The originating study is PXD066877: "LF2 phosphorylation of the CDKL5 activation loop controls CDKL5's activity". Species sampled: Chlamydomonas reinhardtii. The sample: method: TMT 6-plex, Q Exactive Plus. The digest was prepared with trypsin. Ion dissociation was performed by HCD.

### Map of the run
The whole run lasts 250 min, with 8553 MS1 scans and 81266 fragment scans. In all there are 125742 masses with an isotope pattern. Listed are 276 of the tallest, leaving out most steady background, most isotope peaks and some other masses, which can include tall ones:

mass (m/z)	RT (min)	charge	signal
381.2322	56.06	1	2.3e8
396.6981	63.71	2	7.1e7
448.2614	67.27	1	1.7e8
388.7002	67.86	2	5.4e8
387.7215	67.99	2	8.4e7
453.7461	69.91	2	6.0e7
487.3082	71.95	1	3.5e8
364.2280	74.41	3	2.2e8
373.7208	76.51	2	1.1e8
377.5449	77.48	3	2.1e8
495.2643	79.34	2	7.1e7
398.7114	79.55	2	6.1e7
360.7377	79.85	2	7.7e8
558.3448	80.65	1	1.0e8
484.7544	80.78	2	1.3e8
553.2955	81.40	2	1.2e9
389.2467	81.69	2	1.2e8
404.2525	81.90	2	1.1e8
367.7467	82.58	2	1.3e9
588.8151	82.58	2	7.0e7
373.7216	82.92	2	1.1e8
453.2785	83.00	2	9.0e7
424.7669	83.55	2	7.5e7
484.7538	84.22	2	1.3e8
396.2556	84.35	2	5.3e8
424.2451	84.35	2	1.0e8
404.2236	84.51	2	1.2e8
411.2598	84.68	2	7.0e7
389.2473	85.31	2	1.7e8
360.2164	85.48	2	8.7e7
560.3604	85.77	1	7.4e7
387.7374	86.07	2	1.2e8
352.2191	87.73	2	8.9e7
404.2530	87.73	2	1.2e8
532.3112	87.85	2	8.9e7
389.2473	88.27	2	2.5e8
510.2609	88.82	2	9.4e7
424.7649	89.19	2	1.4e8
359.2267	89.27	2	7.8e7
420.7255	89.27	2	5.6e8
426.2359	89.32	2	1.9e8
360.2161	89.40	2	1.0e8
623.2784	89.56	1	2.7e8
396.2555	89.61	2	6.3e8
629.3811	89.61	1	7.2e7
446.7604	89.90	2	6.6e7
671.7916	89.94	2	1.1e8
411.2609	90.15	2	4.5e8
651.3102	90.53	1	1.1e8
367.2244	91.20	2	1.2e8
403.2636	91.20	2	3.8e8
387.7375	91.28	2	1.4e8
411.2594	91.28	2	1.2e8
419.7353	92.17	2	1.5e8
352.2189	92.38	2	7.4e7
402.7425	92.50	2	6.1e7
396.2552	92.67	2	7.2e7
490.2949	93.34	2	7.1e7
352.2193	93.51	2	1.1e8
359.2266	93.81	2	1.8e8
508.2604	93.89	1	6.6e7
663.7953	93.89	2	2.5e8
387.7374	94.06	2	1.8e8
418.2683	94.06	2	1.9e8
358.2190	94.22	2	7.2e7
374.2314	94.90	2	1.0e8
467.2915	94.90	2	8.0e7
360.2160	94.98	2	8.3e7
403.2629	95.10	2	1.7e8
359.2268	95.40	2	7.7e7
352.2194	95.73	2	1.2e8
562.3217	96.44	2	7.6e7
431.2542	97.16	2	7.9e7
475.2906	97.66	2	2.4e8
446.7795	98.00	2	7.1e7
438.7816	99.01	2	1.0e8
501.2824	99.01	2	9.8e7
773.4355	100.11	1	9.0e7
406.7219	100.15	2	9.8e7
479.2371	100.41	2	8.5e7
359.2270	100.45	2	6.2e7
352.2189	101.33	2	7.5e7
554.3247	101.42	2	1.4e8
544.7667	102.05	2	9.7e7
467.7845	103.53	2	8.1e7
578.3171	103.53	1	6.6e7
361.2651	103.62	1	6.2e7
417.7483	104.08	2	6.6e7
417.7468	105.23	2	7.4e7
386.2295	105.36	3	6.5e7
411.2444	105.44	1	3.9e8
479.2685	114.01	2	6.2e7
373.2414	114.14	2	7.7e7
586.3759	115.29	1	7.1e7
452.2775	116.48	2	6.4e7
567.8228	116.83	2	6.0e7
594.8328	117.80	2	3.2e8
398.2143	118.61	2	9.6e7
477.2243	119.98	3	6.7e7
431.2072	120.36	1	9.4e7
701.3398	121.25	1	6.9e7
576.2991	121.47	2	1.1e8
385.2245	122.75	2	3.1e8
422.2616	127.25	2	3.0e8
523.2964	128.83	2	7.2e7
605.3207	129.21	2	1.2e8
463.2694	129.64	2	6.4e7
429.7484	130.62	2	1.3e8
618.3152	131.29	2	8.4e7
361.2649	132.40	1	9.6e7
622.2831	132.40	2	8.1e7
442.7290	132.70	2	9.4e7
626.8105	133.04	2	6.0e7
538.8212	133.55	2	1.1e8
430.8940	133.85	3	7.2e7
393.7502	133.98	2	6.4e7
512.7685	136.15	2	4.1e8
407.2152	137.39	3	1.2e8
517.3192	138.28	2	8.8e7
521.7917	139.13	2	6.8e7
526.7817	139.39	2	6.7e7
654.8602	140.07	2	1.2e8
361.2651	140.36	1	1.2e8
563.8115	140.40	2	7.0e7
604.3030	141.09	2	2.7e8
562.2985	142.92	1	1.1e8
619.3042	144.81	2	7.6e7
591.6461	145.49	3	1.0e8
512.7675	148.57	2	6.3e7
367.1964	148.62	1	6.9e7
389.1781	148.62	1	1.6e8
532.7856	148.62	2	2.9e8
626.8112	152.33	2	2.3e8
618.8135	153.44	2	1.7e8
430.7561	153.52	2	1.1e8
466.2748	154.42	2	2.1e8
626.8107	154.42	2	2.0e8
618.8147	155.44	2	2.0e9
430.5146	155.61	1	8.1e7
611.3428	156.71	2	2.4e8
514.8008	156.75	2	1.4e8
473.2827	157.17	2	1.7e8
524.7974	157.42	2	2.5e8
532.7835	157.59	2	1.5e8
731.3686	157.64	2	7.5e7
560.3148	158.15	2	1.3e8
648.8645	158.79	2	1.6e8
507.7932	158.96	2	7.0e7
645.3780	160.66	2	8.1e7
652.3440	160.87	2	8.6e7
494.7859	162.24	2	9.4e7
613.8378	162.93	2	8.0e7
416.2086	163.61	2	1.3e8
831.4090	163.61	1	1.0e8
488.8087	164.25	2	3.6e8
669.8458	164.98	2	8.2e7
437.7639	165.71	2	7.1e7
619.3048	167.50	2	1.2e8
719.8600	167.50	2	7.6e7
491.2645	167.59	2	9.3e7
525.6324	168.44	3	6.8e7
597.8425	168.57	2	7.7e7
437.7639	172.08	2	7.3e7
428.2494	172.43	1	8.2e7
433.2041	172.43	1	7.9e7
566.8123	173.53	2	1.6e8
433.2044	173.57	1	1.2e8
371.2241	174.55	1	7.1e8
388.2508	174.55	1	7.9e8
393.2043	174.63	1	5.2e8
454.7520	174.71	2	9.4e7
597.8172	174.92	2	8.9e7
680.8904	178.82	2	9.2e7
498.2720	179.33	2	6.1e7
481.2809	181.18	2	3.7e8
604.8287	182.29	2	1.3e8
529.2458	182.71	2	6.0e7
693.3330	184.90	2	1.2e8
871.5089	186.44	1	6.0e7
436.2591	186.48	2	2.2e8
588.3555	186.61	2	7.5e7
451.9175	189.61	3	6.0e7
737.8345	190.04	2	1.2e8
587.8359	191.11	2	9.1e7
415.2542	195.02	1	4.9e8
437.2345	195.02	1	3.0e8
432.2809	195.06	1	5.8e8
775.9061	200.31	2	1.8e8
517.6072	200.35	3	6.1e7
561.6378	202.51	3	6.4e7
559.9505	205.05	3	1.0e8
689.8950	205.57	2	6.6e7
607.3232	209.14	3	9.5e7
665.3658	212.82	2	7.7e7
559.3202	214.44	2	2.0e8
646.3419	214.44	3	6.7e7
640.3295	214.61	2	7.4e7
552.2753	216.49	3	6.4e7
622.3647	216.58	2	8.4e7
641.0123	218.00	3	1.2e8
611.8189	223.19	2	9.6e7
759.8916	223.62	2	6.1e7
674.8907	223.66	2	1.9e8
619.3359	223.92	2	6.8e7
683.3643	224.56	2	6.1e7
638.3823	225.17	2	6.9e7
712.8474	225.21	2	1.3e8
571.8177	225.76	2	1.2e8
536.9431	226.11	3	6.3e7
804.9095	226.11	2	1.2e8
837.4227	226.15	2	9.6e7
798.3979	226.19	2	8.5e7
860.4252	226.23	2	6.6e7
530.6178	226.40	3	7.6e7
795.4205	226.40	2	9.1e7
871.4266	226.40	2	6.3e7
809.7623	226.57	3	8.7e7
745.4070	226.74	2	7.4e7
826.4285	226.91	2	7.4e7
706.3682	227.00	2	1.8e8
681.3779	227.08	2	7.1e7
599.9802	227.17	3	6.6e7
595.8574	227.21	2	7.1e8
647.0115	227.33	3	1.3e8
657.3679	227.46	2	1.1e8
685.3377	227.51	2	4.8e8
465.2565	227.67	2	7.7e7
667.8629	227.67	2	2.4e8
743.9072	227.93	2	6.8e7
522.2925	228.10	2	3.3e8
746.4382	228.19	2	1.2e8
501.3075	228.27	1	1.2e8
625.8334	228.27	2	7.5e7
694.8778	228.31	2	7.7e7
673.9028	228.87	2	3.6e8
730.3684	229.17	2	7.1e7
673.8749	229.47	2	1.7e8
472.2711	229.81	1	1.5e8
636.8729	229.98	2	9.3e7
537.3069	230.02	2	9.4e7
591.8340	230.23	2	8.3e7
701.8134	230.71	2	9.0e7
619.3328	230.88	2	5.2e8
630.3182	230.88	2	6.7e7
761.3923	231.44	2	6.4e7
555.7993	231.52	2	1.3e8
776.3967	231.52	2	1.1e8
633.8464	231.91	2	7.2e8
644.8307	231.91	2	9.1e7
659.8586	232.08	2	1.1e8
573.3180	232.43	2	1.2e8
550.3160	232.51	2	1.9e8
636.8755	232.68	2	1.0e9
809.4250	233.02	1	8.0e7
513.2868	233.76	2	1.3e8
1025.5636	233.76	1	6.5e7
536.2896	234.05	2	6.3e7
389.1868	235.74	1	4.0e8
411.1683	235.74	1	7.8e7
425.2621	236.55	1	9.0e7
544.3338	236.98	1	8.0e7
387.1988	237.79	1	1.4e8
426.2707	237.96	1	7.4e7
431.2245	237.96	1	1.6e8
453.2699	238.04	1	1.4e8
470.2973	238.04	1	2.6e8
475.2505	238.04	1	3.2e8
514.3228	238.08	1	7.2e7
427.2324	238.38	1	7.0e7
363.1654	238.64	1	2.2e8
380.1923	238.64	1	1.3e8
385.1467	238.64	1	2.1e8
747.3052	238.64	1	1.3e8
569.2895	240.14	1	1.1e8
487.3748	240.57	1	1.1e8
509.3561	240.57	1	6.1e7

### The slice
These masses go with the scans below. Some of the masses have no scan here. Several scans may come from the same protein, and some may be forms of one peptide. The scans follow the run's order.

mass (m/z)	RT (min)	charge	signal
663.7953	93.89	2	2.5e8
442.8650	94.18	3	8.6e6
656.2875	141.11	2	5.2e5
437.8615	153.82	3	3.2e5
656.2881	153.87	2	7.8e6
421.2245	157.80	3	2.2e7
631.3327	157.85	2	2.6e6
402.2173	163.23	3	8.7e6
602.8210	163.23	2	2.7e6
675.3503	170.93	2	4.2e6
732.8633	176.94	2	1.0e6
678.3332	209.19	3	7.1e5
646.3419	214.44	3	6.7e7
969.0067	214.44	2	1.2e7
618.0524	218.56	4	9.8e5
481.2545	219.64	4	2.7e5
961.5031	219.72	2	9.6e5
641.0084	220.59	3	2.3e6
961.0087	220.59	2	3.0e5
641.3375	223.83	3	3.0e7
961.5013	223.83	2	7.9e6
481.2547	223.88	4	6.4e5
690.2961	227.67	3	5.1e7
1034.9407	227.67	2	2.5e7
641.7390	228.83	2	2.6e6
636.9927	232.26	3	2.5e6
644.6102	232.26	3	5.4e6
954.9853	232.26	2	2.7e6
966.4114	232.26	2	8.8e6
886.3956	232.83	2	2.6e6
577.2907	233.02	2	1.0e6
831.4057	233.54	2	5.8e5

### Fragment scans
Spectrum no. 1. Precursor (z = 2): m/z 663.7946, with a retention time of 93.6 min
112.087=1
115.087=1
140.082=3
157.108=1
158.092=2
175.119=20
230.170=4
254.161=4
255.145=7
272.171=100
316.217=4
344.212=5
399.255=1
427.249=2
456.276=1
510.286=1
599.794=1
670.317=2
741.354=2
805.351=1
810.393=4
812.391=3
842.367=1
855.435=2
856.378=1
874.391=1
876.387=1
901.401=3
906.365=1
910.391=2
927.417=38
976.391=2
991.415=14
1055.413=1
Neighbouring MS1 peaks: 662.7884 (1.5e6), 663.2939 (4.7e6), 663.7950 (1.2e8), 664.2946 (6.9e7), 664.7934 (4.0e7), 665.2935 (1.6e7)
Interpretation: [TMT6plex]-NM[Oxidation]M[Oxidation]C[Carbamidomethyl]AADPR, probability 90%
Protein: Tubulin beta-1/beta-2 chain (TUBB1, P04690)
Annotation:
112.087: immonium R-NH3
157.108: y1-H2O
158.092: y1-NH3
175.119: y1
230.170: cleaved tag
254.161: y2-H2O
255.145: y2-NH3
272.171: y2
316.217: a1
344.212: b1
427.249: b2-CH4SO
805.351: b5-CH4SO
876.387: b6-CH4SO
991.415: b7-CH4SO
1055.413: b7

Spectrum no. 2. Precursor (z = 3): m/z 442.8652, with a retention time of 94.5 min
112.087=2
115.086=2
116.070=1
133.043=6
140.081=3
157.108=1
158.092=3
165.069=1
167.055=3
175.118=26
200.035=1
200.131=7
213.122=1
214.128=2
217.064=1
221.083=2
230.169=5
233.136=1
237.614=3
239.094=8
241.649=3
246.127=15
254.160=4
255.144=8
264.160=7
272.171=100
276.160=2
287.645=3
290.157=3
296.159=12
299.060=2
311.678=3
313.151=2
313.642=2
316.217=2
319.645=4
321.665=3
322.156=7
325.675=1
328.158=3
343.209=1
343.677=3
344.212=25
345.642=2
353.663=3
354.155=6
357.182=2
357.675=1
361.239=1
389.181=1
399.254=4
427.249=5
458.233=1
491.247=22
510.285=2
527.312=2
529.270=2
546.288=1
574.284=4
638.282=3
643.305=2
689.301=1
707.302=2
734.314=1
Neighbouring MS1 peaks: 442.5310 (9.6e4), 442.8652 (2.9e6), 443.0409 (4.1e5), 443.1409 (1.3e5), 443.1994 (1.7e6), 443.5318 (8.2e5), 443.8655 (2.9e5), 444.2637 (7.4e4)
Same neutral mass as scan 1, in a different charge state. The peaks in common include that scan's b1, y1 and y2.
Interpretation: [TMT6plex]-NM[Oxidation]M[Oxidation]C[Carbamidomethyl]AADPR, probability 99%
Protein: Tubulin beta-1/beta-2 chain (TUBB1, P04690)
Annotation:
112.087: immonium R-NH3
133.043: immonium C(cam)
157.108: y1-H2O
158.092: y1-NH3
175.118: y1
230.169: cleaved tag
254.160: y2-H2O
255.144: y2-NH3
272.171: y2
316.217: a1
344.212: b1
427.249: b2-CH4SO
458.233: y4
491.247: b2
529.270: y5
574.284: b3-CH4SO
638.282: b3
689.301: y6
734.314: b4-CH4SO

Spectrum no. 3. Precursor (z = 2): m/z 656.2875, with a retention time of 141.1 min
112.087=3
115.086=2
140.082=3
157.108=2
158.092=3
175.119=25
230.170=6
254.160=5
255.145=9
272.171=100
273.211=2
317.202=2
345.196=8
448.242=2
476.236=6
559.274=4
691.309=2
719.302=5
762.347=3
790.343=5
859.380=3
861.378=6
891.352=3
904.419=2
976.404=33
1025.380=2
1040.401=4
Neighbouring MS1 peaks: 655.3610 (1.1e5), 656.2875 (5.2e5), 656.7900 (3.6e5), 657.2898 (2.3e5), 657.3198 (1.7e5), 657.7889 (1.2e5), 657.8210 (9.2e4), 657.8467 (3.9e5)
Against scan 2, the neutral mass is about 15.01 Da lighter. The peaks in common include that scan's y1 and y2. Shifted by that mass: that scan's b2 to 476.236.
Interpretation: [TMT6plex]-N[Deamidated]MM[Oxidation]C[Carbamidomethyl]AADPR, probability 98%
Protein: Tubulin beta-1/beta-2 chain (TUBB1, P04690)
Annotation:
112.087: immonium R-NH3
157.108: y1-H2O
158.092: y1-NH3
175.119: y1
230.170: cleaved tag
254.160: y2-H2O
255.145: y2-NH3
272.171: y2
317.202: a1
345.196: b1
448.242: a2
476.236: b2
559.274: b3-CH4SO
719.302: b4-CH4SO
790.343: b5-CH4SO
861.378: b6-CH4SO
976.404: b7-CH4SO
1040.401: b7

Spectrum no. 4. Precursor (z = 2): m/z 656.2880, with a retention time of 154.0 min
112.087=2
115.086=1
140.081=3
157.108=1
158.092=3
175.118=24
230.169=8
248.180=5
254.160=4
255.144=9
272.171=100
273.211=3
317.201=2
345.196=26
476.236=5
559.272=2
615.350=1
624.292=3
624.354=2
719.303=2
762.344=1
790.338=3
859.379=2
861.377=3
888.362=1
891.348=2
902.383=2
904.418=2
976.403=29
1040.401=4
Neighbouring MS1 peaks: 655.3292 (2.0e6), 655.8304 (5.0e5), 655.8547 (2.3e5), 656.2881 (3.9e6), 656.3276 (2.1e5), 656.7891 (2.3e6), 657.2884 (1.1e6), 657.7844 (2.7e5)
Same precursor as scan 3, but 13 min later. The peaks in common include that scan's b1, b2, b7, y1 and y2.
Interpretation: [TMT6plex]-N[Deamidated]MM[Oxidation]C[Carbamidomethyl]AADPR, probability 98%
Protein: Tubulin beta-1/beta-2 chain (TUBB1, P04690)
Annotation:
112.087: immonium R-NH3
157.108: y1-H2O
158.092: y1-NH3
175.118: y1
230.169: cleaved tag
254.160: y2-H2O
255.144: y2-NH3
272.171: y2
317.201: a1
345.196: b1
476.236: b2
559.272: b3-CH4SO
719.303: b4-CH4SO
790.338: b5-CH4SO
861.377: b6-CH4SO
976.403: b7-CH4SO
1040.401: b7

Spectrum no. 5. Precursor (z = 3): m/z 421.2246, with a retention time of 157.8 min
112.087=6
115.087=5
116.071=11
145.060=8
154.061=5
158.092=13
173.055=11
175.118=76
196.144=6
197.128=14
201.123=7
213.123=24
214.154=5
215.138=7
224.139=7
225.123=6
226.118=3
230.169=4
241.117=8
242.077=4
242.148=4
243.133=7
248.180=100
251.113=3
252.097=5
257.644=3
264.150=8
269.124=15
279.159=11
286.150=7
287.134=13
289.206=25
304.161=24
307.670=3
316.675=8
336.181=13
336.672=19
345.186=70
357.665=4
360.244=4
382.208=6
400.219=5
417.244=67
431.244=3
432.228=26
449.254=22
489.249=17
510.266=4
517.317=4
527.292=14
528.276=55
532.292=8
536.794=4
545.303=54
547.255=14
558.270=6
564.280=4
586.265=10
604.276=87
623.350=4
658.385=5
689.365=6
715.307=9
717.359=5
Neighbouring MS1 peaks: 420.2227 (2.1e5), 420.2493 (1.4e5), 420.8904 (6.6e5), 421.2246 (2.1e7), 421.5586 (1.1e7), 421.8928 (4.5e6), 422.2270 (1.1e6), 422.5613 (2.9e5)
Interpretation: [TMT6plex]-GDSDLQLER, probability 99%
Protein: Tubulin beta-1/beta-2 chain (TUBB1, P04690)
Annotation:
112.087: immonium R-NH3
158.092: y1-NH3
175.118: y1
214.154: internal-LQ-CO
215.138: internal-LE-CO
225.123: internal-LE-H2O
230.169: cleaved tag
242.148: internal-LQ
243.133: internal-LE
264.150: y4-H2O²⁺
286.150: y2-H2O
287.134: y2-NH3
304.161: y2
400.219: y3-NH3
417.244: y3
489.249: b3
527.292: y4-H2O
528.276: y4-NH3
545.303: y4
586.265: b4-H2O
604.276: b4
658.385: y5
689.365: a5
717.359: b5

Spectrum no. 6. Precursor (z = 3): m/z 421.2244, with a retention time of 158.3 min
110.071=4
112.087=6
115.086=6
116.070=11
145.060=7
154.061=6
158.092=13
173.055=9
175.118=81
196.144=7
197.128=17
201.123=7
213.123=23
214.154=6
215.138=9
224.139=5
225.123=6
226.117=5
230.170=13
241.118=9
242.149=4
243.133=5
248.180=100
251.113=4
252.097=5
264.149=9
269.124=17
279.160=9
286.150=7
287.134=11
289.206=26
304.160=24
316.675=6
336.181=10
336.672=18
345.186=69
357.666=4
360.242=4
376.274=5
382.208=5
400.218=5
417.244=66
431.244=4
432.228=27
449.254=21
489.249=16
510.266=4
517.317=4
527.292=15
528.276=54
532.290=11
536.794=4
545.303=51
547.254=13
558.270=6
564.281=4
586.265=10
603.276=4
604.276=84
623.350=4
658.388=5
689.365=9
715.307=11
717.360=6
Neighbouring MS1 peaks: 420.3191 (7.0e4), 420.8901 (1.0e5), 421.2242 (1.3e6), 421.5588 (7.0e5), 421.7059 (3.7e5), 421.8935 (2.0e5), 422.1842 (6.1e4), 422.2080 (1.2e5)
Same precursor as scan 5. The peaks in common include that scan's b3, b4, b5, y1, y2, y3, y4 and y5.
Interpretation: [TMT6plex]-GDSDLQLER, probability 99%
Protein: Tubulin beta-1/beta-2 chain (TUBB1, P04690)
Annotation:
112.087: immonium R-NH3
158.092: y1-NH3
175.118: y1
214.154: internal-LQ-CO
215.138: internal-LE-CO
225.123: internal-LE-H2O
230.170: cleaved tag
242.149: internal-LQ
243.133: internal-LE
264.149: y4-H2O²⁺
286.150: y2-H2O
287.134: y2-NH3
304.160: y2
400.218: y3-NH3
417.244: y3
489.249: b3
527.292: y4-H2O
528.276: y4-NH3
545.303: y4
586.265: b4-H2O
604.276: b4
658.388: y5
689.365: a5
717.360: b5

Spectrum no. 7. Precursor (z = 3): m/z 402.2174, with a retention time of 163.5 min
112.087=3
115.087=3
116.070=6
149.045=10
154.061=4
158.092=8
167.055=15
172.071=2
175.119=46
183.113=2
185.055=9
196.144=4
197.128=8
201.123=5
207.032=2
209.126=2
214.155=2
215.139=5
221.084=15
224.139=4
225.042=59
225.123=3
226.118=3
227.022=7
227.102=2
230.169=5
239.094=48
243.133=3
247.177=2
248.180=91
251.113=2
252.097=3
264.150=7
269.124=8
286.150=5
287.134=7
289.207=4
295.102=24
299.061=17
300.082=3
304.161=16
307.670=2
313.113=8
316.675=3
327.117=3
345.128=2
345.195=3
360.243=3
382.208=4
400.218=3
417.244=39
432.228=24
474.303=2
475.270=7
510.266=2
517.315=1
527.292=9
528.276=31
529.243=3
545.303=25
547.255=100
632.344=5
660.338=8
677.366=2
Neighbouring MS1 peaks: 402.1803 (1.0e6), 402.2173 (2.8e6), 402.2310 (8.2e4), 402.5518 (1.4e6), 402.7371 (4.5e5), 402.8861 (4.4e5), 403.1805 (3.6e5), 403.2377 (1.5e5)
Compared with scan 6, the neutral mass is about 57.02 Da lighter. Shared peaks include that scan's y1, y2, y3 and y4. Shifted by that mass: scan 6's b3 to 432.228 (b2 here), b4 to 547.255 (b3 here), b5 to 660.338 (b4 here).
Interpretation: [TMT6plex]-DSDLQLER, probability 99%
Protein: Tubulin beta-1/beta-2 chain (TUBB1, P04690)
Annotation:
112.087: immonium R-NH3
158.092: y1-NH3
175.119: y1
209.126: y3²⁺
215.139: internal-LE-CO
225.123: internal-LE-H2O
230.169: cleaved tag
243.133: internal-LE
264.150: y4-H2O²⁺
286.150: y2-H2O
287.134: y2-NH3
304.161: y2
345.195: b1
400.218: y3-NH3
417.244: y3
432.228: b2
527.292: y4-H2O
528.276: y4-NH3
529.243: b3-H2O
545.303: y4
547.255: b3
632.344: a4
660.338: b4

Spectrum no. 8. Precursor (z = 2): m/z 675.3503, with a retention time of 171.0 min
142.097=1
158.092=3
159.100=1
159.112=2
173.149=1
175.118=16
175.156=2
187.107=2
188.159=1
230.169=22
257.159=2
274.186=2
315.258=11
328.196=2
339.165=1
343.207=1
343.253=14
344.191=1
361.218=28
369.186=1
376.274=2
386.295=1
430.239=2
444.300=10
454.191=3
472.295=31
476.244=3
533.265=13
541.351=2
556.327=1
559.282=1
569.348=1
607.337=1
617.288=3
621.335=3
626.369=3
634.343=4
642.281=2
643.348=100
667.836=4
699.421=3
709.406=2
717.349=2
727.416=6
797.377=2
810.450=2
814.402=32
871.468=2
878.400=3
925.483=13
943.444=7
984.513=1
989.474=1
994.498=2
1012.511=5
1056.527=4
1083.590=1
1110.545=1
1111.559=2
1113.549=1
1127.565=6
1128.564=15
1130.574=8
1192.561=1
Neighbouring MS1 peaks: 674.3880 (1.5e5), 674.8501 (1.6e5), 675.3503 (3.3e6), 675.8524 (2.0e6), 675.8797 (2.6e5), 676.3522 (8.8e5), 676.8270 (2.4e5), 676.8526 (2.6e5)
Interpretation: [TMT6plex]-LEPGTM[Oxidation]DSVR, probability 99%
Protein: Tubulin beta-1/beta-2 chain (TUBB1, P04690)
Annotation:
158.092: y1-NH3
175.118: y1
230.169: cleaved tag
257.159: y2-NH3
274.186: y2
315.258: a1
343.207: y3-H2O
343.253: b1
344.191: y3-NH3
361.218: y3
444.300: a2
472.295: b2
476.244: y4
541.351: a3
559.282: y5-CH4SO
569.348: b3
626.369: b4
643.348: p-CH4SO²⁺
699.421: a5
709.406: b5-H2O
717.349: y7-CH4SO
727.416: b5
810.450: b6-CH4SO
814.402: y8-CH4SO
878.400: y8
925.483: b7-CH4SO
943.444: y9-CH4SO
989.474: b7
1012.511: b8-CH4SO

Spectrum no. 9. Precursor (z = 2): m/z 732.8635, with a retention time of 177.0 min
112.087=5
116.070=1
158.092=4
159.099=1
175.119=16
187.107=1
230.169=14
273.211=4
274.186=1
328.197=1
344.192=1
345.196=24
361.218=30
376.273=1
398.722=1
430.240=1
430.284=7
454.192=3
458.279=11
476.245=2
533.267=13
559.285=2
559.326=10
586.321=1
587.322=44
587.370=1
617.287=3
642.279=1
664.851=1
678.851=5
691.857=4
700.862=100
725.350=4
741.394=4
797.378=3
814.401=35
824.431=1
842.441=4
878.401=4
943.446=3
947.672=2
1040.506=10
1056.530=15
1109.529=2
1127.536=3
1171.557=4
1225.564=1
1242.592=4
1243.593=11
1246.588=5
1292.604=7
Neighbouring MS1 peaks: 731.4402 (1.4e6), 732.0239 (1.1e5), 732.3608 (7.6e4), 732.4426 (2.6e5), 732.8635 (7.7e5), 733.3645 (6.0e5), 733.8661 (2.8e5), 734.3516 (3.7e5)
Compared with scan 8, this peptide measures about 115.03 Da heavier. Recurring here: scan 8's y1, y2, y3, y4 and y8. Moved by the same mass: scan 8's b1 to 458.279 (b2 here), b2 to 587.322 (b3 here), b4 to 741.394 (b5 here), b5 to 842.441 (b6 here).
Interpretation: [TMT6plex]-DLEPGTM[Oxidation]DSVR, probability 99%
Protein: Tubulin beta-1/beta-2 chain (TUBB1, P04690)
Annotation:
112.087: immonium R-NH3
158.092: y1-NH3
175.119: y1
230.169: cleaved tag
274.186: y2
344.192: y3-NH3
345.196: b1
361.218: y3
430.284: a2
458.279: b2
476.245: y4
559.285: y5-CH4SO
559.326: a3
587.322: b3
700.862: p-CH4SO²⁺
741.394: b5
814.401: y8-CH4SO
824.431: b6-H2O
842.441: b6
878.401: y8
943.446: y9-CH4SO
1040.506: b8-CH4SO
1056.530: y10-CH4SO
1127.536: b9-CH4SO

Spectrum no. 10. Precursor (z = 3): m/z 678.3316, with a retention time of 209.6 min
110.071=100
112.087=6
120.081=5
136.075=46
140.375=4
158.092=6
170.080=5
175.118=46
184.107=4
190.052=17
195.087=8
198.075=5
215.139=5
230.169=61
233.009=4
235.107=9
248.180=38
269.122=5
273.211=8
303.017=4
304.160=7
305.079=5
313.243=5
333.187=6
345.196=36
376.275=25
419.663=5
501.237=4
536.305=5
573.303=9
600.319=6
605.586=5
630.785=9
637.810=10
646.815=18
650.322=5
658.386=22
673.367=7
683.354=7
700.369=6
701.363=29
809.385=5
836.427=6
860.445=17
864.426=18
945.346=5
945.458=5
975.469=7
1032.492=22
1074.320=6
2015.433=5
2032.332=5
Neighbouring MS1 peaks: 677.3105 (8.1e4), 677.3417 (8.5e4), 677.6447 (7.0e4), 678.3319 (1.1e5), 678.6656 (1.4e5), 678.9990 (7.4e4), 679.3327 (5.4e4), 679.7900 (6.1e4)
Compared with scan 5, the neutral mass is about 771.32 Da heavier. Shared peaks include scan 5's y1, y2 and y5.
Interpretation: [TMT6plex]-DPTGTYHGDSDLQLER, probability 99%
Protein: Tubulin beta-1/beta-2 chain (TUBB1, P04690)
Annotation:
110.071: immonium H
112.087: immonium R-NH3
136.075: immonium Y
158.092: y1-NH3
175.118: y1
195.087: internal-HG
230.169: cleaved tag
304.160: y2
345.196: b1
600.319: b4
630.785: b10²⁺
658.386: y5
673.367: a5
683.354: b5-H2O
701.363: b5
836.427: a6
860.445: y7
864.426: b6
975.469: y8
1032.492: y9

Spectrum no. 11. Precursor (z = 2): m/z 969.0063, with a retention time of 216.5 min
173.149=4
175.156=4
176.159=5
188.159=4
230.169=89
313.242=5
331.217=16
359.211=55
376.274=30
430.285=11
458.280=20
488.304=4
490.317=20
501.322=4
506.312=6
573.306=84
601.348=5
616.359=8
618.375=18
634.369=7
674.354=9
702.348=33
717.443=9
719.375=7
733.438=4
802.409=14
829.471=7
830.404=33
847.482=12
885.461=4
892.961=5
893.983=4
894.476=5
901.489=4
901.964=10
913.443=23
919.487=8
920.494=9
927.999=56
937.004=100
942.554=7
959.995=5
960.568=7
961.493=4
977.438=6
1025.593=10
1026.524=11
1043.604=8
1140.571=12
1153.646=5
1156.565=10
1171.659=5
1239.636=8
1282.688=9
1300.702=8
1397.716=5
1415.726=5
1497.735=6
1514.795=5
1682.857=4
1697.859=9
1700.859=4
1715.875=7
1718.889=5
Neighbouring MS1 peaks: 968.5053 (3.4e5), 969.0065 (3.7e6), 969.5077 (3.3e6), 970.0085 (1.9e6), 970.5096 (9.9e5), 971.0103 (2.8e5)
Interpretation: [TMT6plex]-EVDEQM[Dioxidation]LNVQNK[TMT6plex], probability 90%
Protein: Tubulin beta-1/beta-2 chain (TUBB1, P04690)
Annotation:
230.169: cleaved tag
331.217: a1
359.211: b1
376.274: y1
430.285: a2
458.280: b2
490.317: y2
573.306: b3
601.348: y3-NH3
618.375: y3
674.354: a4
702.348: b4
717.443: y4
802.409: a5
830.404: b5
959.995: p-H2O²⁺

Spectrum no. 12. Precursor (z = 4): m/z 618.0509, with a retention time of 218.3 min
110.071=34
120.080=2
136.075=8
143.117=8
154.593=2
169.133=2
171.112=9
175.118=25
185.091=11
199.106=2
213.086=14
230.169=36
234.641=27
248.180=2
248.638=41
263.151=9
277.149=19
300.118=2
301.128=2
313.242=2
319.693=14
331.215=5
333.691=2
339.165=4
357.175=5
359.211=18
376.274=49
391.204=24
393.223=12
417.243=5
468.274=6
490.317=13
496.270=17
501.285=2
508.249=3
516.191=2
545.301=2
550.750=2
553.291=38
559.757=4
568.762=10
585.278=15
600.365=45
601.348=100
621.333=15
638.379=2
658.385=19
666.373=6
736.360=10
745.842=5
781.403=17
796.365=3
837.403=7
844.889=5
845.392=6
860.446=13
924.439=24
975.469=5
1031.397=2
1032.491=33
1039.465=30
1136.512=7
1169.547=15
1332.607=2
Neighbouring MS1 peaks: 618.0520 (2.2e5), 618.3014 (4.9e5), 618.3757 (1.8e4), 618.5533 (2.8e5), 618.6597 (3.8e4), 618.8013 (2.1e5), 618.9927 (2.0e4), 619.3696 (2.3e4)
Against scan 10, this peptide measures about 436.20 Da heavier. The peaks in common include that scan's y1, y5, y7, y8 and y9. Moved by the same mass: scan 10's b1 to 781.403 (b5 here).
Interpretation: [TMT6plex]-EHGIDPTGTYHGDSDLQLER, probability 99%
Protein: Tubulin beta-1/beta-2 chain (TUBB1, P04690)
Annotation:
110.071: immonium H
136.075: immonium Y
143.117: internal-GI-CO
171.112: internal-GI
175.118: y1
185.091: internal-DP-CO
199.106: internal-PT
213.086: internal-DP
230.169: cleaved tag
248.638: b2²⁺
277.149: b3²⁺
301.128: internal-YH
331.215: a1
333.691: b4²⁺
357.175: internal-DLQ
359.211: b1
391.204: b5²⁺
417.243: y3
468.274: a2
496.270: b2
545.301: y4
553.291: b3
585.278: y10²⁺
638.379: a4
658.385: y5
666.373: b4
745.842: y13²⁺
781.403: b5
796.365: y14²⁺
844.889: y15²⁺
845.392: y15²⁺ 13C
860.446: y7
975.469: y8
1032.491: y9
1169.547: y10
1332.607: y11

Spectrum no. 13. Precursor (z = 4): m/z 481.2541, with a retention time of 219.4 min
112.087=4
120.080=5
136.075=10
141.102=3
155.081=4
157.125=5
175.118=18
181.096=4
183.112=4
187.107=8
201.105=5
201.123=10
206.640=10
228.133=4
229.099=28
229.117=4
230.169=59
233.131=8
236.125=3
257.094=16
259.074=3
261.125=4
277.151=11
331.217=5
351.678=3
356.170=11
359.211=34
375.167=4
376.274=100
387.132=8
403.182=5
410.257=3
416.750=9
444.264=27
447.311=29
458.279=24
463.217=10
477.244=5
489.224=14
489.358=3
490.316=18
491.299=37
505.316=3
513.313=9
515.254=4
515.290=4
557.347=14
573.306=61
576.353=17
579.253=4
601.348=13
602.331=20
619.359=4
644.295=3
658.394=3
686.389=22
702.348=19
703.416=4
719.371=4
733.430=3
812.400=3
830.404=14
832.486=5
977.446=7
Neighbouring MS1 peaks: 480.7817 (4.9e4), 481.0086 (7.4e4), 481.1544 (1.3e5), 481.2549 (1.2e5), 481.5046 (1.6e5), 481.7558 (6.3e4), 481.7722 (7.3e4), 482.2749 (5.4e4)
Against scan 11, this peptide measures about 15.01 Da lighter. Recurring here: scan 11's b1, b2, b3, b4, b5 and y1.
Interpretation: [TMT6plex]-EVDEQM[Oxidation]LNVQN[Deamidated]K[TMT6plex], probability 95% / [TMT6plex]-EVDEQM[Oxidation]LNVQ[Deamidated]NK[TMT6plex], probability 5%
These differ only in where the modification sits.
Protein: Tubulin beta-1/beta-2 chain (TUBB1, P04690)
Annotation (top candidate):
228.133: internal-LN
230.169: cleaved tag
233.131: internal-M[Oxidation]L-CO
261.125: internal-M[Oxidation]L
331.217: a1
359.211: b1
375.167: internal-M[Oxidation]LN
376.274: y1
458.279: b2
491.299: y2
573.306: b3
601.348: y3-H2O
602.331: y3-NH3
619.359: y3
702.348: b4
812.400: b5-H2O
830.404: b5
977.446: b6

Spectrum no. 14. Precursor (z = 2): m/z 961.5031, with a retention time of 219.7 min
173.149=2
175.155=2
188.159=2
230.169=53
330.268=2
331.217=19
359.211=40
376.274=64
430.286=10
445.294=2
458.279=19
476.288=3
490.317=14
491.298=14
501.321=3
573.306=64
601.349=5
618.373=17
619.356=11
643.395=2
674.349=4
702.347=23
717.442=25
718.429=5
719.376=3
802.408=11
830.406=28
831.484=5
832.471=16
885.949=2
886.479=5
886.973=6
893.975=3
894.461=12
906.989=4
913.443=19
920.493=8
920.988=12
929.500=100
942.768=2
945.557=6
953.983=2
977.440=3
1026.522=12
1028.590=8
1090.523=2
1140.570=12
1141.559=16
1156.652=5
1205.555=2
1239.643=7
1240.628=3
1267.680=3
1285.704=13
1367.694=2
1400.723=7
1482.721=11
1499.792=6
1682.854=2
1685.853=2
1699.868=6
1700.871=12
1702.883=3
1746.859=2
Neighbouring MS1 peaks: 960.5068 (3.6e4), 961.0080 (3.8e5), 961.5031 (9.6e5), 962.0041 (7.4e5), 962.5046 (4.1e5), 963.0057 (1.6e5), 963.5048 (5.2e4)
Same neutral mass as scan 13, in a different charge state and at about the same time. A modification may sit on another residue here, which would move the fragments between the two sites. Recurring here: that scan's b1, b2, b3, b4, b5, b6 and y1.
Interpretation: [TMT6plex]-EVDEQM[Oxidation]LN[Deamidated]VQNK[TMT6plex], probability 95%
Protein: Tubulin beta-1/beta-2 chain (TUBB1, P04690)
Annotation:
230.169: cleaved tag
331.217: a1
359.211: b1
376.274: y1
430.286: a2
458.279: b2
490.317: y2
573.306: b3
601.349: y3-NH3
618.373: y3
674.349: a4
702.347: b4
717.442: y4
802.408: a5
830.406: b5
832.471: y5
913.443: b6-CH4SO
929.500: p-CH4SO²⁺
945.557: y6
977.440: b6
1026.522: b7-CH4SO
1028.590: y7-CH4SO
1090.523: b7
1141.559: b8-CH4SO
1156.652: y8-CH4SO
1205.555: b8
1240.628: b9-CH4SO
1400.723: y10-CH4SO
1482.721: b11-CH4SO
1499.792: y11-CH4SO

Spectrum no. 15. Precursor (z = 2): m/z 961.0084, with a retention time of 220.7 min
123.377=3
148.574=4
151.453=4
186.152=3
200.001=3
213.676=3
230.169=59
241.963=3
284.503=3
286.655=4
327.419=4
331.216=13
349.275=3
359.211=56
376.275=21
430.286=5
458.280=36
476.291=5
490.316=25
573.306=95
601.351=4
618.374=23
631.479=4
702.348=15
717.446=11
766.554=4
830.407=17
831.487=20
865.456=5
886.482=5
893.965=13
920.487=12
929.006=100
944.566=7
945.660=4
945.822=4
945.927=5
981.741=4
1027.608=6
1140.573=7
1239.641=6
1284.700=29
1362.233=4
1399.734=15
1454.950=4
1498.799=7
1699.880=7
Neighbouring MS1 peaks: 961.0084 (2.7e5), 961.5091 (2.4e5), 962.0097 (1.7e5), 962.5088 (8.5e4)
Relative to scan 13, the neutral mass is about 0.99 Da lighter. Recurring here: scan 13's b1, b2, b3, b4, b5 and y1. Shifted by that mass: scan 13's y2 to 490.316, y3 to 618.374.
Interpretation: [TMT6plex]-EVDEQM[Oxidation]LNVQNK[TMT6plex], probability 99%
Protein: Tubulin beta-1/beta-2 chain (TUBB1, P04690)
Annotation:
230.169: cleaved tag
331.216: a1
359.211: b1
376.275: y1
430.286: a2
458.280: b2
490.316: y2
573.306: b3
601.351: y3-NH3
618.374: y3
702.348: b4
717.446: y4
830.407: b5
831.487: y5
929.006: p-CH4SO²⁺
944.566: y6
1027.608: y7-CH4SO
1140.573: b8-CH4SO
1239.641: b9-CH4SO
1284.700: y9-CH4SO
1399.734: y10-CH4SO
1498.799: y11-CH4SO

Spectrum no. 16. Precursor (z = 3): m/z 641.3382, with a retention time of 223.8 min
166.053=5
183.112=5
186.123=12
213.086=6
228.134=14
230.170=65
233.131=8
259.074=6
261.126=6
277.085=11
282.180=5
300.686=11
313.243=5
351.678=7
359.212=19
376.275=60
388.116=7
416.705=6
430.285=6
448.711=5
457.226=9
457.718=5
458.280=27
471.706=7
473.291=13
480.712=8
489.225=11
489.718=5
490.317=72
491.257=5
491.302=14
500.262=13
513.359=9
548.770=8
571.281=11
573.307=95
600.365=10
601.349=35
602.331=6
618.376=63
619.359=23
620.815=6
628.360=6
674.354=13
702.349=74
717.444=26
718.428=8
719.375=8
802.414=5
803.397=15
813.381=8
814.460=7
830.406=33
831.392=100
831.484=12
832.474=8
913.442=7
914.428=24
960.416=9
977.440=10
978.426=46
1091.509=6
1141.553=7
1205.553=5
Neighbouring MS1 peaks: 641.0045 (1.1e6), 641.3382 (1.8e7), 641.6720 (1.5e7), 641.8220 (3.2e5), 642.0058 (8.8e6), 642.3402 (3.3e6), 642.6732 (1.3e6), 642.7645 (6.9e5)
The same neutral mass as scan 14, at another charge, but 4 min later. A modification may sit on another residue here, which would move the fragments between the two sites. Shared peaks include that scan's b2, b3, b4, b8, y1, y2, y3 and y4.
Interpretation: [TMT6plex]-EVDEQ[Deamidated]M[Oxidation]LNVQNK[TMT6plex], probability 99%
Protein: Tubulin beta-1/beta-2 chain (TUBB1, P04690)
Annotation:
228.134: internal-LN
230.170: cleaved tag
233.131: internal-M[Oxidation]L-CO
261.126: internal-M[Oxidation]L
277.085: internal-Q[Deamidated]M[Oxidation]
359.212: b1
376.275: y1
430.285: a2
458.280: b2
473.291: y2-NH3
490.317: y2
573.307: b3
600.365: y3-H2O
601.349: y3-NH3
618.376: y3
674.354: a4
702.349: b4
717.444: y4
803.397: a5
813.381: b5-H2O
814.460: y5-NH3
831.392: b5
831.484: y5
914.428: b6-CH4SO
960.416: b6-H2O
978.426: b6
1091.509: b7
1141.553: b8-CH4SO
1205.553: b8

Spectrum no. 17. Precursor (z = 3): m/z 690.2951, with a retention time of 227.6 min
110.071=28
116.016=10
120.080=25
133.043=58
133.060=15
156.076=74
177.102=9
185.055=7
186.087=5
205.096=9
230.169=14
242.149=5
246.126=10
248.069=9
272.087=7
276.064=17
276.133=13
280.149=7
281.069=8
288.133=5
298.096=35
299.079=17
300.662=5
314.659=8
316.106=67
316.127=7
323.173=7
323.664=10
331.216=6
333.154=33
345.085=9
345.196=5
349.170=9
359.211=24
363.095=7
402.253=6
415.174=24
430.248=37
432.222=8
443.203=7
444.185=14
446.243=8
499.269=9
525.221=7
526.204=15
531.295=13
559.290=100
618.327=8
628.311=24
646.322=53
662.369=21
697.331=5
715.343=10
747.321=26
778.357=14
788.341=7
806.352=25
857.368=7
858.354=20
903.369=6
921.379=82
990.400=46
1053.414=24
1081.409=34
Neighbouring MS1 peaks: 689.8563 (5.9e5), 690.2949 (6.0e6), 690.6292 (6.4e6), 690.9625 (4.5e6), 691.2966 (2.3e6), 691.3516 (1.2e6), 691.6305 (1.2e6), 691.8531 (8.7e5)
Interpretation: [TMT6plex]-EAESC[Carbamidomethyl]DC[Carbamidomethyl]LQGFQVC[Carbamidomethyl]H, probability 99%
Protein: Tubulin beta-1/beta-2 chain (TUBB1, P04690)
Annotation:
110.071: immonium H
120.080: immonium F
133.043: immonium C(cam)
156.076: y1
177.102: internal-GF-CO
186.087: internal-QG
205.096: internal-GF
230.169: cleaved tag
242.149: internal-LQ
248.069: internal-SC[Carbamidomethyl]
276.064: internal-C[Carbamidomethyl]D
276.133: internal-FQ
298.096: y2-H2O
316.106: y2
331.216: a1
333.154: internal-QGF
345.085: internal-SC[Carbamidomethyl]D-H2O
359.211: b1
363.095: internal-SC[Carbamidomethyl]D
402.253: a2
415.174: y3
430.248: b2
432.222: internal-GFQV
525.221: y4-H2O
526.204: y4-NH3
531.295: a3
559.290: b3
618.327: a4
628.311: b4-H2O
646.322: b4
747.321: y6
778.357: a5
788.341: b5-H2O
806.352: b5
858.354: y7-NH3
903.369: b6-H2O
921.379: b6
1053.414: a7
1081.409: b7

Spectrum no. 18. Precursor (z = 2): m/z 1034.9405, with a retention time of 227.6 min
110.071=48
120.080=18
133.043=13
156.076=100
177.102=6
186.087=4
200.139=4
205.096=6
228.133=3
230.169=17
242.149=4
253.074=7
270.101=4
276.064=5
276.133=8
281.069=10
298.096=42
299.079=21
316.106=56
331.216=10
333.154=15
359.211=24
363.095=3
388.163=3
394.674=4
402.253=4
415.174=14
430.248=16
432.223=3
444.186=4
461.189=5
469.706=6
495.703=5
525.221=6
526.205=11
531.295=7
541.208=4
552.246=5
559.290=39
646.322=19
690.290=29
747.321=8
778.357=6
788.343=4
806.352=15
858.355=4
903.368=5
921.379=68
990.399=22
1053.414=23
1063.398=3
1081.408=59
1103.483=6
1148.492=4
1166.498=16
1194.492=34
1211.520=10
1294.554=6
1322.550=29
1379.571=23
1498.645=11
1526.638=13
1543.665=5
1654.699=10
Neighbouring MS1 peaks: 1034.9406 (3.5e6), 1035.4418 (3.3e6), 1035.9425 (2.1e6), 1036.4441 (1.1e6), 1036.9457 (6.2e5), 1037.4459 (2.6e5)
Same neutral mass as scan 17, at another charge and at about the same time. Recurring here: that scan's b4, b5, b6, b7, y1, y2, y3 and y6.
Interpretation: [TMT6plex]-EAESC[Carbamidomethyl]DC[Carbamidomethyl]LQGFQVC[Carbamidomethyl]H, probability 99%
Protein: Tubulin beta-1/beta-2 chain (TUBB1, P04690)
Annotation:
110.071: immonium H
120.080: immonium F
133.043: immonium C(cam)
156.076: y1
177.102: internal-GF-CO
186.087: internal-QG
200.139: internal-QV-CO
205.096: internal-GF
228.133: internal-QV
230.169: cleaved tag
242.149: internal-LQ
276.064: internal-C[Carbamidomethyl]D
276.133: internal-FQ
298.096: y2-H2O
316.106: y2
331.216: a1
333.154: internal-QGF
359.211: b1
363.095: internal-SC[Carbamidomethyl]D
388.163: internal-QVC[Carbamidomethyl]
402.253: a2
415.174: y3
430.248: b2
432.223: internal-GFQV
525.221: y4-H2O
526.205: y4-NH3
531.295: a3
559.290: b3
646.322: b4
747.321: y6
778.357: a5
788.343: b5-H2O
806.352: b5
858.355: y7-NH3
903.368: b6-H2O
921.379: b6
1053.414: a7
1063.398: b7-H2O
1081.408: b7
1148.492: y9
1166.498: a8
1194.492: b8
1294.554: a9
1322.550: b9
1379.571: b10
1498.645: a11
1526.638: b11
1654.699: b12

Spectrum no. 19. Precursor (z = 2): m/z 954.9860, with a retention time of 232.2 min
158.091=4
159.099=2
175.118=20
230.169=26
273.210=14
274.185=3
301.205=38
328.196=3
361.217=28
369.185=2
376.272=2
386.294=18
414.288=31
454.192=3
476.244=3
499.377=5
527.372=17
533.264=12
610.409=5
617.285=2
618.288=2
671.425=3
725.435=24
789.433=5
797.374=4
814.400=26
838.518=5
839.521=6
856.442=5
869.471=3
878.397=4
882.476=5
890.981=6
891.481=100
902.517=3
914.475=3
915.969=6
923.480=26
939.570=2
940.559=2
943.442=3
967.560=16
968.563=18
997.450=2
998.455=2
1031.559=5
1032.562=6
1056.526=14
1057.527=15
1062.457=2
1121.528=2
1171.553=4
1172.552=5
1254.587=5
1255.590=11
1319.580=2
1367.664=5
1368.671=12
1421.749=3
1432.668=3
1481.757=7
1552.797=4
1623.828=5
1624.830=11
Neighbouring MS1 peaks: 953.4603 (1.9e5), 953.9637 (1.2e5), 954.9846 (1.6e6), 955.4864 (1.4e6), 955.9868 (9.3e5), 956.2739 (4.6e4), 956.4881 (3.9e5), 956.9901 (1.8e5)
Compared with scan 9, the neutral mass is about 444.24 Da heavier. Recurring here: that scan's y1, y2, y3, y4 and y8. Shifted by that mass: scan 9's b1 to 789.433 (b5 here), b2 to 902.517 (b6 here), b3 to 1031.559 (b7 here).
Interpretation: [TMT6plex]-AILM[Oxidation]DLEPGTM[Oxidation]DSVR, probability 98%
Protein: Tubulin beta-1/beta-2 chain (TUBB1, P04690)
Annotation:
158.091: y1-NH3
175.118: y1
230.169: cleaved tag
273.210: a1
274.185: y2
301.205: b1
361.217: y3
386.294: a2
414.288: b2
476.244: y4
499.377: a3
527.372: b3
610.409: b4-CH4SO
725.435: b5-CH4SO
789.433: b5
814.400: y8-CH4SO
838.518: b6-CH4SO
878.397: y8
902.517: b6
943.442: y9-CH4SO
967.560: b7-CH4SO
968.563: b7-CH4SO 13C
1031.559: b7
1032.562: b7 13C
1056.526: y10-CH4SO
1057.527: y10-CH4SO 13C
1171.553: y11-CH4SO
1172.552: y11-CH4SO 13C

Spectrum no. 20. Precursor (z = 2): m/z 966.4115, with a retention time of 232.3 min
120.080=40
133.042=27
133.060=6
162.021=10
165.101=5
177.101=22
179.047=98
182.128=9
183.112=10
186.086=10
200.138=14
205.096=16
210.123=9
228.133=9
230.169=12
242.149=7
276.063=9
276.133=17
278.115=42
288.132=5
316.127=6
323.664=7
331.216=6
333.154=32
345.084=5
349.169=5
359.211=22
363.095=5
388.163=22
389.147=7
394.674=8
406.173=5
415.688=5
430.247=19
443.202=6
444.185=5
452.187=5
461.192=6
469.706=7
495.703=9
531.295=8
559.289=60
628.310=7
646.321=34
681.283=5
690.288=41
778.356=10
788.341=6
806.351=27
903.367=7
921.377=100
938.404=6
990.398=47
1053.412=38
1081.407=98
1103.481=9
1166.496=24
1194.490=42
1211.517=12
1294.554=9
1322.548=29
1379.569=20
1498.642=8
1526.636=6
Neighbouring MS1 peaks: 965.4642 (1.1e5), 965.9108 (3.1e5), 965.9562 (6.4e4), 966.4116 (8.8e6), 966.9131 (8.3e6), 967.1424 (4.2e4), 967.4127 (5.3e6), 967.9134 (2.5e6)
Against scan 17, this peptide measures about 137.06 Da lighter. Recurring here: that scan's b1, b2, b3, b4, b5, b6 and b7. Shifted by that mass: that scan's y2 to 179.047 (y1 here), y3 to 278.115 (y2 here).
Interpretation: [TMT6plex]-EAESC[Carbamidomethyl]DC[Carbamidomethyl]LQGFQVC[Carbamidomethyl], probability 99%
Protein: Tubulin beta-1/beta-2 chain (TUBB1, P04690)
Annotation:
120.080: immonium F
133.042: immonium C(cam)
177.101: internal-GF-CO
179.047: y1
186.086: internal-QG
200.138: internal-QV-CO
205.096: internal-GF
228.133: internal-QV
230.169: cleaved tag
242.149: internal-LQ
276.063: internal-C[Carbamidomethyl]D
276.133: internal-FQ
278.115: y2
331.216: a1
333.154: internal-QGF
345.084: internal-SC[Carbamidomethyl]D-H2O
359.211: b1
363.095: internal-SC[Carbamidomethyl]D
388.163: y3-H2O
389.147: y3-NH3
406.173: y3
430.247: b2
531.295: a3
559.289: b3
628.310: b4-H2O
646.321: b4
778.356: a5
788.341: b5-H2O
806.351: b5
903.367: b6-H2O
921.377: b6
1053.412: a7
1081.407: b7
1166.496: a8
1194.490: b8
1294.554: a9
1322.548: b9
1379.569: b10
1498.642: a11
1526.636: b11

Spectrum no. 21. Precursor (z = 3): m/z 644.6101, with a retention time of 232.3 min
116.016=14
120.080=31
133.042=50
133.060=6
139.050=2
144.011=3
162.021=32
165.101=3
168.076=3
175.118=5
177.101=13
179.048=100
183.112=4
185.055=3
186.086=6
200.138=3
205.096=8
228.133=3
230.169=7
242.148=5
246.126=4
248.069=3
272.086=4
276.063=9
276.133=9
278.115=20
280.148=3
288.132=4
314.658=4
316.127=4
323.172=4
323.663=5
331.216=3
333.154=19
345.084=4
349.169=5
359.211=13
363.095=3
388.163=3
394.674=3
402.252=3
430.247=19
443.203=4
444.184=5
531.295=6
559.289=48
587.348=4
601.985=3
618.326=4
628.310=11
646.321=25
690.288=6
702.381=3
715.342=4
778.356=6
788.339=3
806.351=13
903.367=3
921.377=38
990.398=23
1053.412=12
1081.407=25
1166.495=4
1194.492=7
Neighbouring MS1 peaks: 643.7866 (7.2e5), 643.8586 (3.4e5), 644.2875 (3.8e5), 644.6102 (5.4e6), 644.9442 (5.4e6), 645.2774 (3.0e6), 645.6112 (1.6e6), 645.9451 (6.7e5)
Same neutral mass as scan 20, in a different charge state and at about the same time. Shared peaks include scan 20's b3, b4, b5, b6, b7, b8, y1 and y2.
Interpretation: [TMT6plex]-EAESC[Carbamidomethyl]DC[Carbamidomethyl]LQGFQVC[Carbamidomethyl], probability 99%
Protein: Tubulin beta-1/beta-2 chain (TUBB1, P04690)
Annotation:
120.080: immonium F
133.042: immonium C(cam)
177.101: internal-GF-CO
179.048: y1
186.086: internal-QG
200.138: internal-QV-CO
205.096: internal-GF
228.133: internal-QV
230.169: cleaved tag
242.148: internal-LQ
248.069: internal-SC[Carbamidomethyl]
276.063: internal-C[Carbamidomethyl]D
276.133: internal-FQ
278.115: y2
331.216: a1
333.154: internal-QGF
345.084: internal-SC[Carbamidomethyl]D-H2O
359.211: b1
363.095: internal-SC[Carbamidomethyl]D
388.163: y3-H2O
402.252: a2
430.247: b2
531.295: a3
559.289: b3
618.326: a4
628.310: b4-H2O
646.321: b4
778.356: a5
788.339: b5-H2O
806.351: b5
903.367: b6-H2O
921.377: b6
1053.412: a7
1081.407: b7
1166.495: a8
1194.492: b8

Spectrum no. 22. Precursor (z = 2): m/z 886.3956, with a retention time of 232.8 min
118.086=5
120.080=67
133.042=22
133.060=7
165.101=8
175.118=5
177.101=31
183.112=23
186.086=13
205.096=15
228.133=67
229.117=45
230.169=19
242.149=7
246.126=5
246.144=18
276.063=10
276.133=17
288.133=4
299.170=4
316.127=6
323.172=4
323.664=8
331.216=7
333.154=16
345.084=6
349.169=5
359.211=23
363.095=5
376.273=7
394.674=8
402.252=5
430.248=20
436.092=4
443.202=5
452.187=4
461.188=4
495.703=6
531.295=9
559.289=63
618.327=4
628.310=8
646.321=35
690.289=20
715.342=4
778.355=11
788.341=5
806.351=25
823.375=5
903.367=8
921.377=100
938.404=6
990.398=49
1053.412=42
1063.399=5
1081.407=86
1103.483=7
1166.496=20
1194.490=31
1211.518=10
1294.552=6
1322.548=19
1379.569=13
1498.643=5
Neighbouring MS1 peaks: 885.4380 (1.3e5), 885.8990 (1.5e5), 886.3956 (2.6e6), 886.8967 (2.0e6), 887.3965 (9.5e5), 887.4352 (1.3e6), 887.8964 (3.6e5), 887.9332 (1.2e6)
Relative to scan 20, the neutral mass is about 160.03 Da lighter. Recurring here: scan 20's b3, b4, b5, b6, b7, b8, b9 and b10. Shifted by that mass: that scan's y2 to 118.086 (y1 here), y3 to 246.144 (y2 here).
Interpretation: [TMT6plex]-EAESC[Carbamidomethyl]DC[Carbamidomethyl]LQGFQV, probability 99%
Protein: Tubulin beta-1/beta-2 chain (TUBB1, P04690)
Annotation:
118.086: y1
120.080: immonium F
133.042: immonium C(cam)
177.101: internal-GF-CO
186.086: internal-QG
205.096: internal-GF
228.133: y2-H2O
229.117: y2-NH3
230.169: cleaved tag
242.149: internal-LQ
246.144: y2
276.063: internal-C[Carbamidomethyl]D
276.133: internal-FQ
299.170: internal-LQG
331.216: a1
333.154: internal-QGF
345.084: internal-SC[Carbamidomethyl]D-H2O
359.211: b1
363.095: internal-SC[Carbamidomethyl]D
402.252: a2
430.248: b2
436.092: internal-C[Carbamidomethyl]DC[Carbamidomethyl]
531.295: a3
559.289: b3
618.327: a4
628.310: b4-H2O
646.321: b4
778.355: a5
788.341: b5-H2O
806.351: b5
903.367: b6-H2O
921.377: b6
1053.412: a7
1063.399: b7-H2O
1081.407: b7
1166.496: a8
1194.490: b8
1294.552: a9
1322.548: b9
1379.569: b10

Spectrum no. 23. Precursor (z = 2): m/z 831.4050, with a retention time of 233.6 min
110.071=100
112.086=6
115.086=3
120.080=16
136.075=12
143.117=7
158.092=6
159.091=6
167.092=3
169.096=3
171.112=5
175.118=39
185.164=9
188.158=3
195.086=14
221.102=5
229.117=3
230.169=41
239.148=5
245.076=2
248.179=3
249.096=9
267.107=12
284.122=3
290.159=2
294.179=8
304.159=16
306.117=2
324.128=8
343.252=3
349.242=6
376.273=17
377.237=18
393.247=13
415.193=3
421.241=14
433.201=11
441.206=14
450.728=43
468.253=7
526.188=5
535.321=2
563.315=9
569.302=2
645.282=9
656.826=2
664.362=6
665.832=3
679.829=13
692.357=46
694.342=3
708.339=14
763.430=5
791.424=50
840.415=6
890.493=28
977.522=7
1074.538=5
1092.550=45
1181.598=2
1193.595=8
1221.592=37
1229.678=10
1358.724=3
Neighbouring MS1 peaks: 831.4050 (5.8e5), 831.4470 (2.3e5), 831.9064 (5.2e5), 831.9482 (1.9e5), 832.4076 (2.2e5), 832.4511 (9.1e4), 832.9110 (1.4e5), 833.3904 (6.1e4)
Interpretation: [TMT6plex]-FWEVVSDEHGID, probability 99%
Protein: Tubulin beta-1/beta-2 chain (TUBB1, P04690)
Annotation:
110.071: immonium H
120.080: immonium F
143.117: internal-GI-CO
159.091: immonium W
167.092: internal-HG-CO
171.112: internal-GI
195.086: internal-HG
229.117: y2-H2O
230.169: cleaved tag
245.076: internal-DE
249.096: internal-EH-H2O
267.107: internal-EH
306.117: internal-EHG-H2O
324.128: internal-EHG
349.242: a1
377.237: b1
415.193: internal-WEV
441.206: y4
535.321: a2
563.315: b2
664.362: a3
679.829: b9²⁺
692.357: b3
708.339: b10²⁺
763.430: a4
791.424: b4
890.493: b5
977.522: b6
1074.538: b7-H2O
1092.550: b7
1193.595: a8
1221.592: b8

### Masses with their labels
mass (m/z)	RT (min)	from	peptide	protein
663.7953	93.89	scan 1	[TMT6plex]-NM[Oxidation]M[Oxidation]C[Carbamidomethyl]AADPR	TUBB1
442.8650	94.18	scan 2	[TMT6plex]-NM[Oxidation]M[Oxidation]C[Carbamidomethyl]AADPR	TUBB1
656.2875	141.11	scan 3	[TMT6plex]-N[Deamidated]MM[Oxidation]C[Carbamidomethyl]AADPR	TUBB1
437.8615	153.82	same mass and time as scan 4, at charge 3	[TMT6plex]-N[Deamidated]MM[Oxidation]C[Carbamidomethyl]AADPR	TUBB1
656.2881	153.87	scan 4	[TMT6plex]-N[Deamidated]MM[Oxidation]C[Carbamidomethyl]AADPR	TUBB1
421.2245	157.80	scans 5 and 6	[TMT6plex]-GDSDLQLER	TUBB1
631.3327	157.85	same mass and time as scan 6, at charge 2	[TMT6plex]-GDSDLQLER	TUBB1
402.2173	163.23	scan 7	[TMT6plex]-DSDLQLER	TUBB1
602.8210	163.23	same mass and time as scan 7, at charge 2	[TMT6plex]-DSDLQLER	TUBB1
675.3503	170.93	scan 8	[TMT6plex]-LEPGTM[Oxidation]DSVR	TUBB1
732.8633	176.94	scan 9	[TMT6plex]-DLEPGTM[Oxidation]DSVR	TUBB1
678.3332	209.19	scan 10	[TMT6plex]-DPTGTYHGDSDLQLER	TUBB1
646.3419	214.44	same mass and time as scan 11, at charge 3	[TMT6plex]-EVDEQM[Dioxidation]LNVQNK[TMT6plex]	TUBB1
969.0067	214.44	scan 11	[TMT6plex]-EVDEQM[Dioxidation]LNVQNK[TMT6plex]	TUBB1
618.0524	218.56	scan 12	[TMT6plex]-EHGIDPTGTYHGDSDLQLER	TUBB1
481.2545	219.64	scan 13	[TMT6plex]-EVDEQM[Oxidation]LNVQN[Deamidated]K[TMT6plex] (site uncertain)	TUBB1
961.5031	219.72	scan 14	[TMT6plex]-EVDEQM[Oxidation]LN[Deamidated]VQNK[TMT6plex]	TUBB1
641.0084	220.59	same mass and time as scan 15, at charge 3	[TMT6plex]-EVDEQM[Oxidation]LNVQNK[TMT6plex]	TUBB1
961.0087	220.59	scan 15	[TMT6plex]-EVDEQM[Oxidation]LNVQNK[TMT6plex]	TUBB1
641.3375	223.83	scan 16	[TMT6plex]-EVDEQ[Deamidated]M[Oxidation]LNVQNK[TMT6plex]	TUBB1
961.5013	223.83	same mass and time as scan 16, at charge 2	[TMT6plex]-EVDEQ[Deamidated]M[Oxidation]LNVQNK[TMT6plex]	TUBB1
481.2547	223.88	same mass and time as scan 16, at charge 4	[TMT6plex]-EVDEQ[Deamidated]M[Oxidation]LNVQNK[TMT6plex]	TUBB1
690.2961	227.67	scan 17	[TMT6plex]-EAESC[Carbamidomethyl]DC[Carbamidomethyl]LQGFQVC[Carbamidomethyl]H	TUBB1
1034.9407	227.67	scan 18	[TMT6plex]-EAESC[Carbamidomethyl]DC[Carbamidomethyl]LQGFQVC[Carbamidomethyl]H	TUBB1
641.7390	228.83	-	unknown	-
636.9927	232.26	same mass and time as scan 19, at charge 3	[TMT6plex]-AILM[Oxidation]DLEPGTM[Oxidation]DSVR	TUBB1
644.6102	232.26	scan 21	[TMT6plex]-EAESC[Carbamidomethyl]DC[Carbamidomethyl]LQGFQVC[Carbamidomethyl]	TUBB1
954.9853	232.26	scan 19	[TMT6plex]-AILM[Oxidation]DLEPGTM[Oxidation]DSVR	TUBB1
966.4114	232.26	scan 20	[TMT6plex]-EAESC[Carbamidomethyl]DC[Carbamidomethyl]LQGFQVC[Carbamidomethyl]	TUBB1
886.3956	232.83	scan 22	[TMT6plex]-EAESC[Carbamidomethyl]DC[Carbamidomethyl]LQGFQV	TUBB1
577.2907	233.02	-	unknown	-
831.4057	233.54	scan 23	[TMT6plex]-FWEVVSDEHGID	TUBB1

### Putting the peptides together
- Scans 1, 2, 3, 4, 5, 6, 7, 8, 9, 10, 11, 12, 13, 14, 15, 16, 17, 18, 19, 20, 21, 22 and 23: 13 peptides of Tubulin beta-1/beta-2 chain (TUBB1, P04690). These scans cover residues 20-46, 63-77, 123-137, 298-306 and 325-336 of its 443 residues.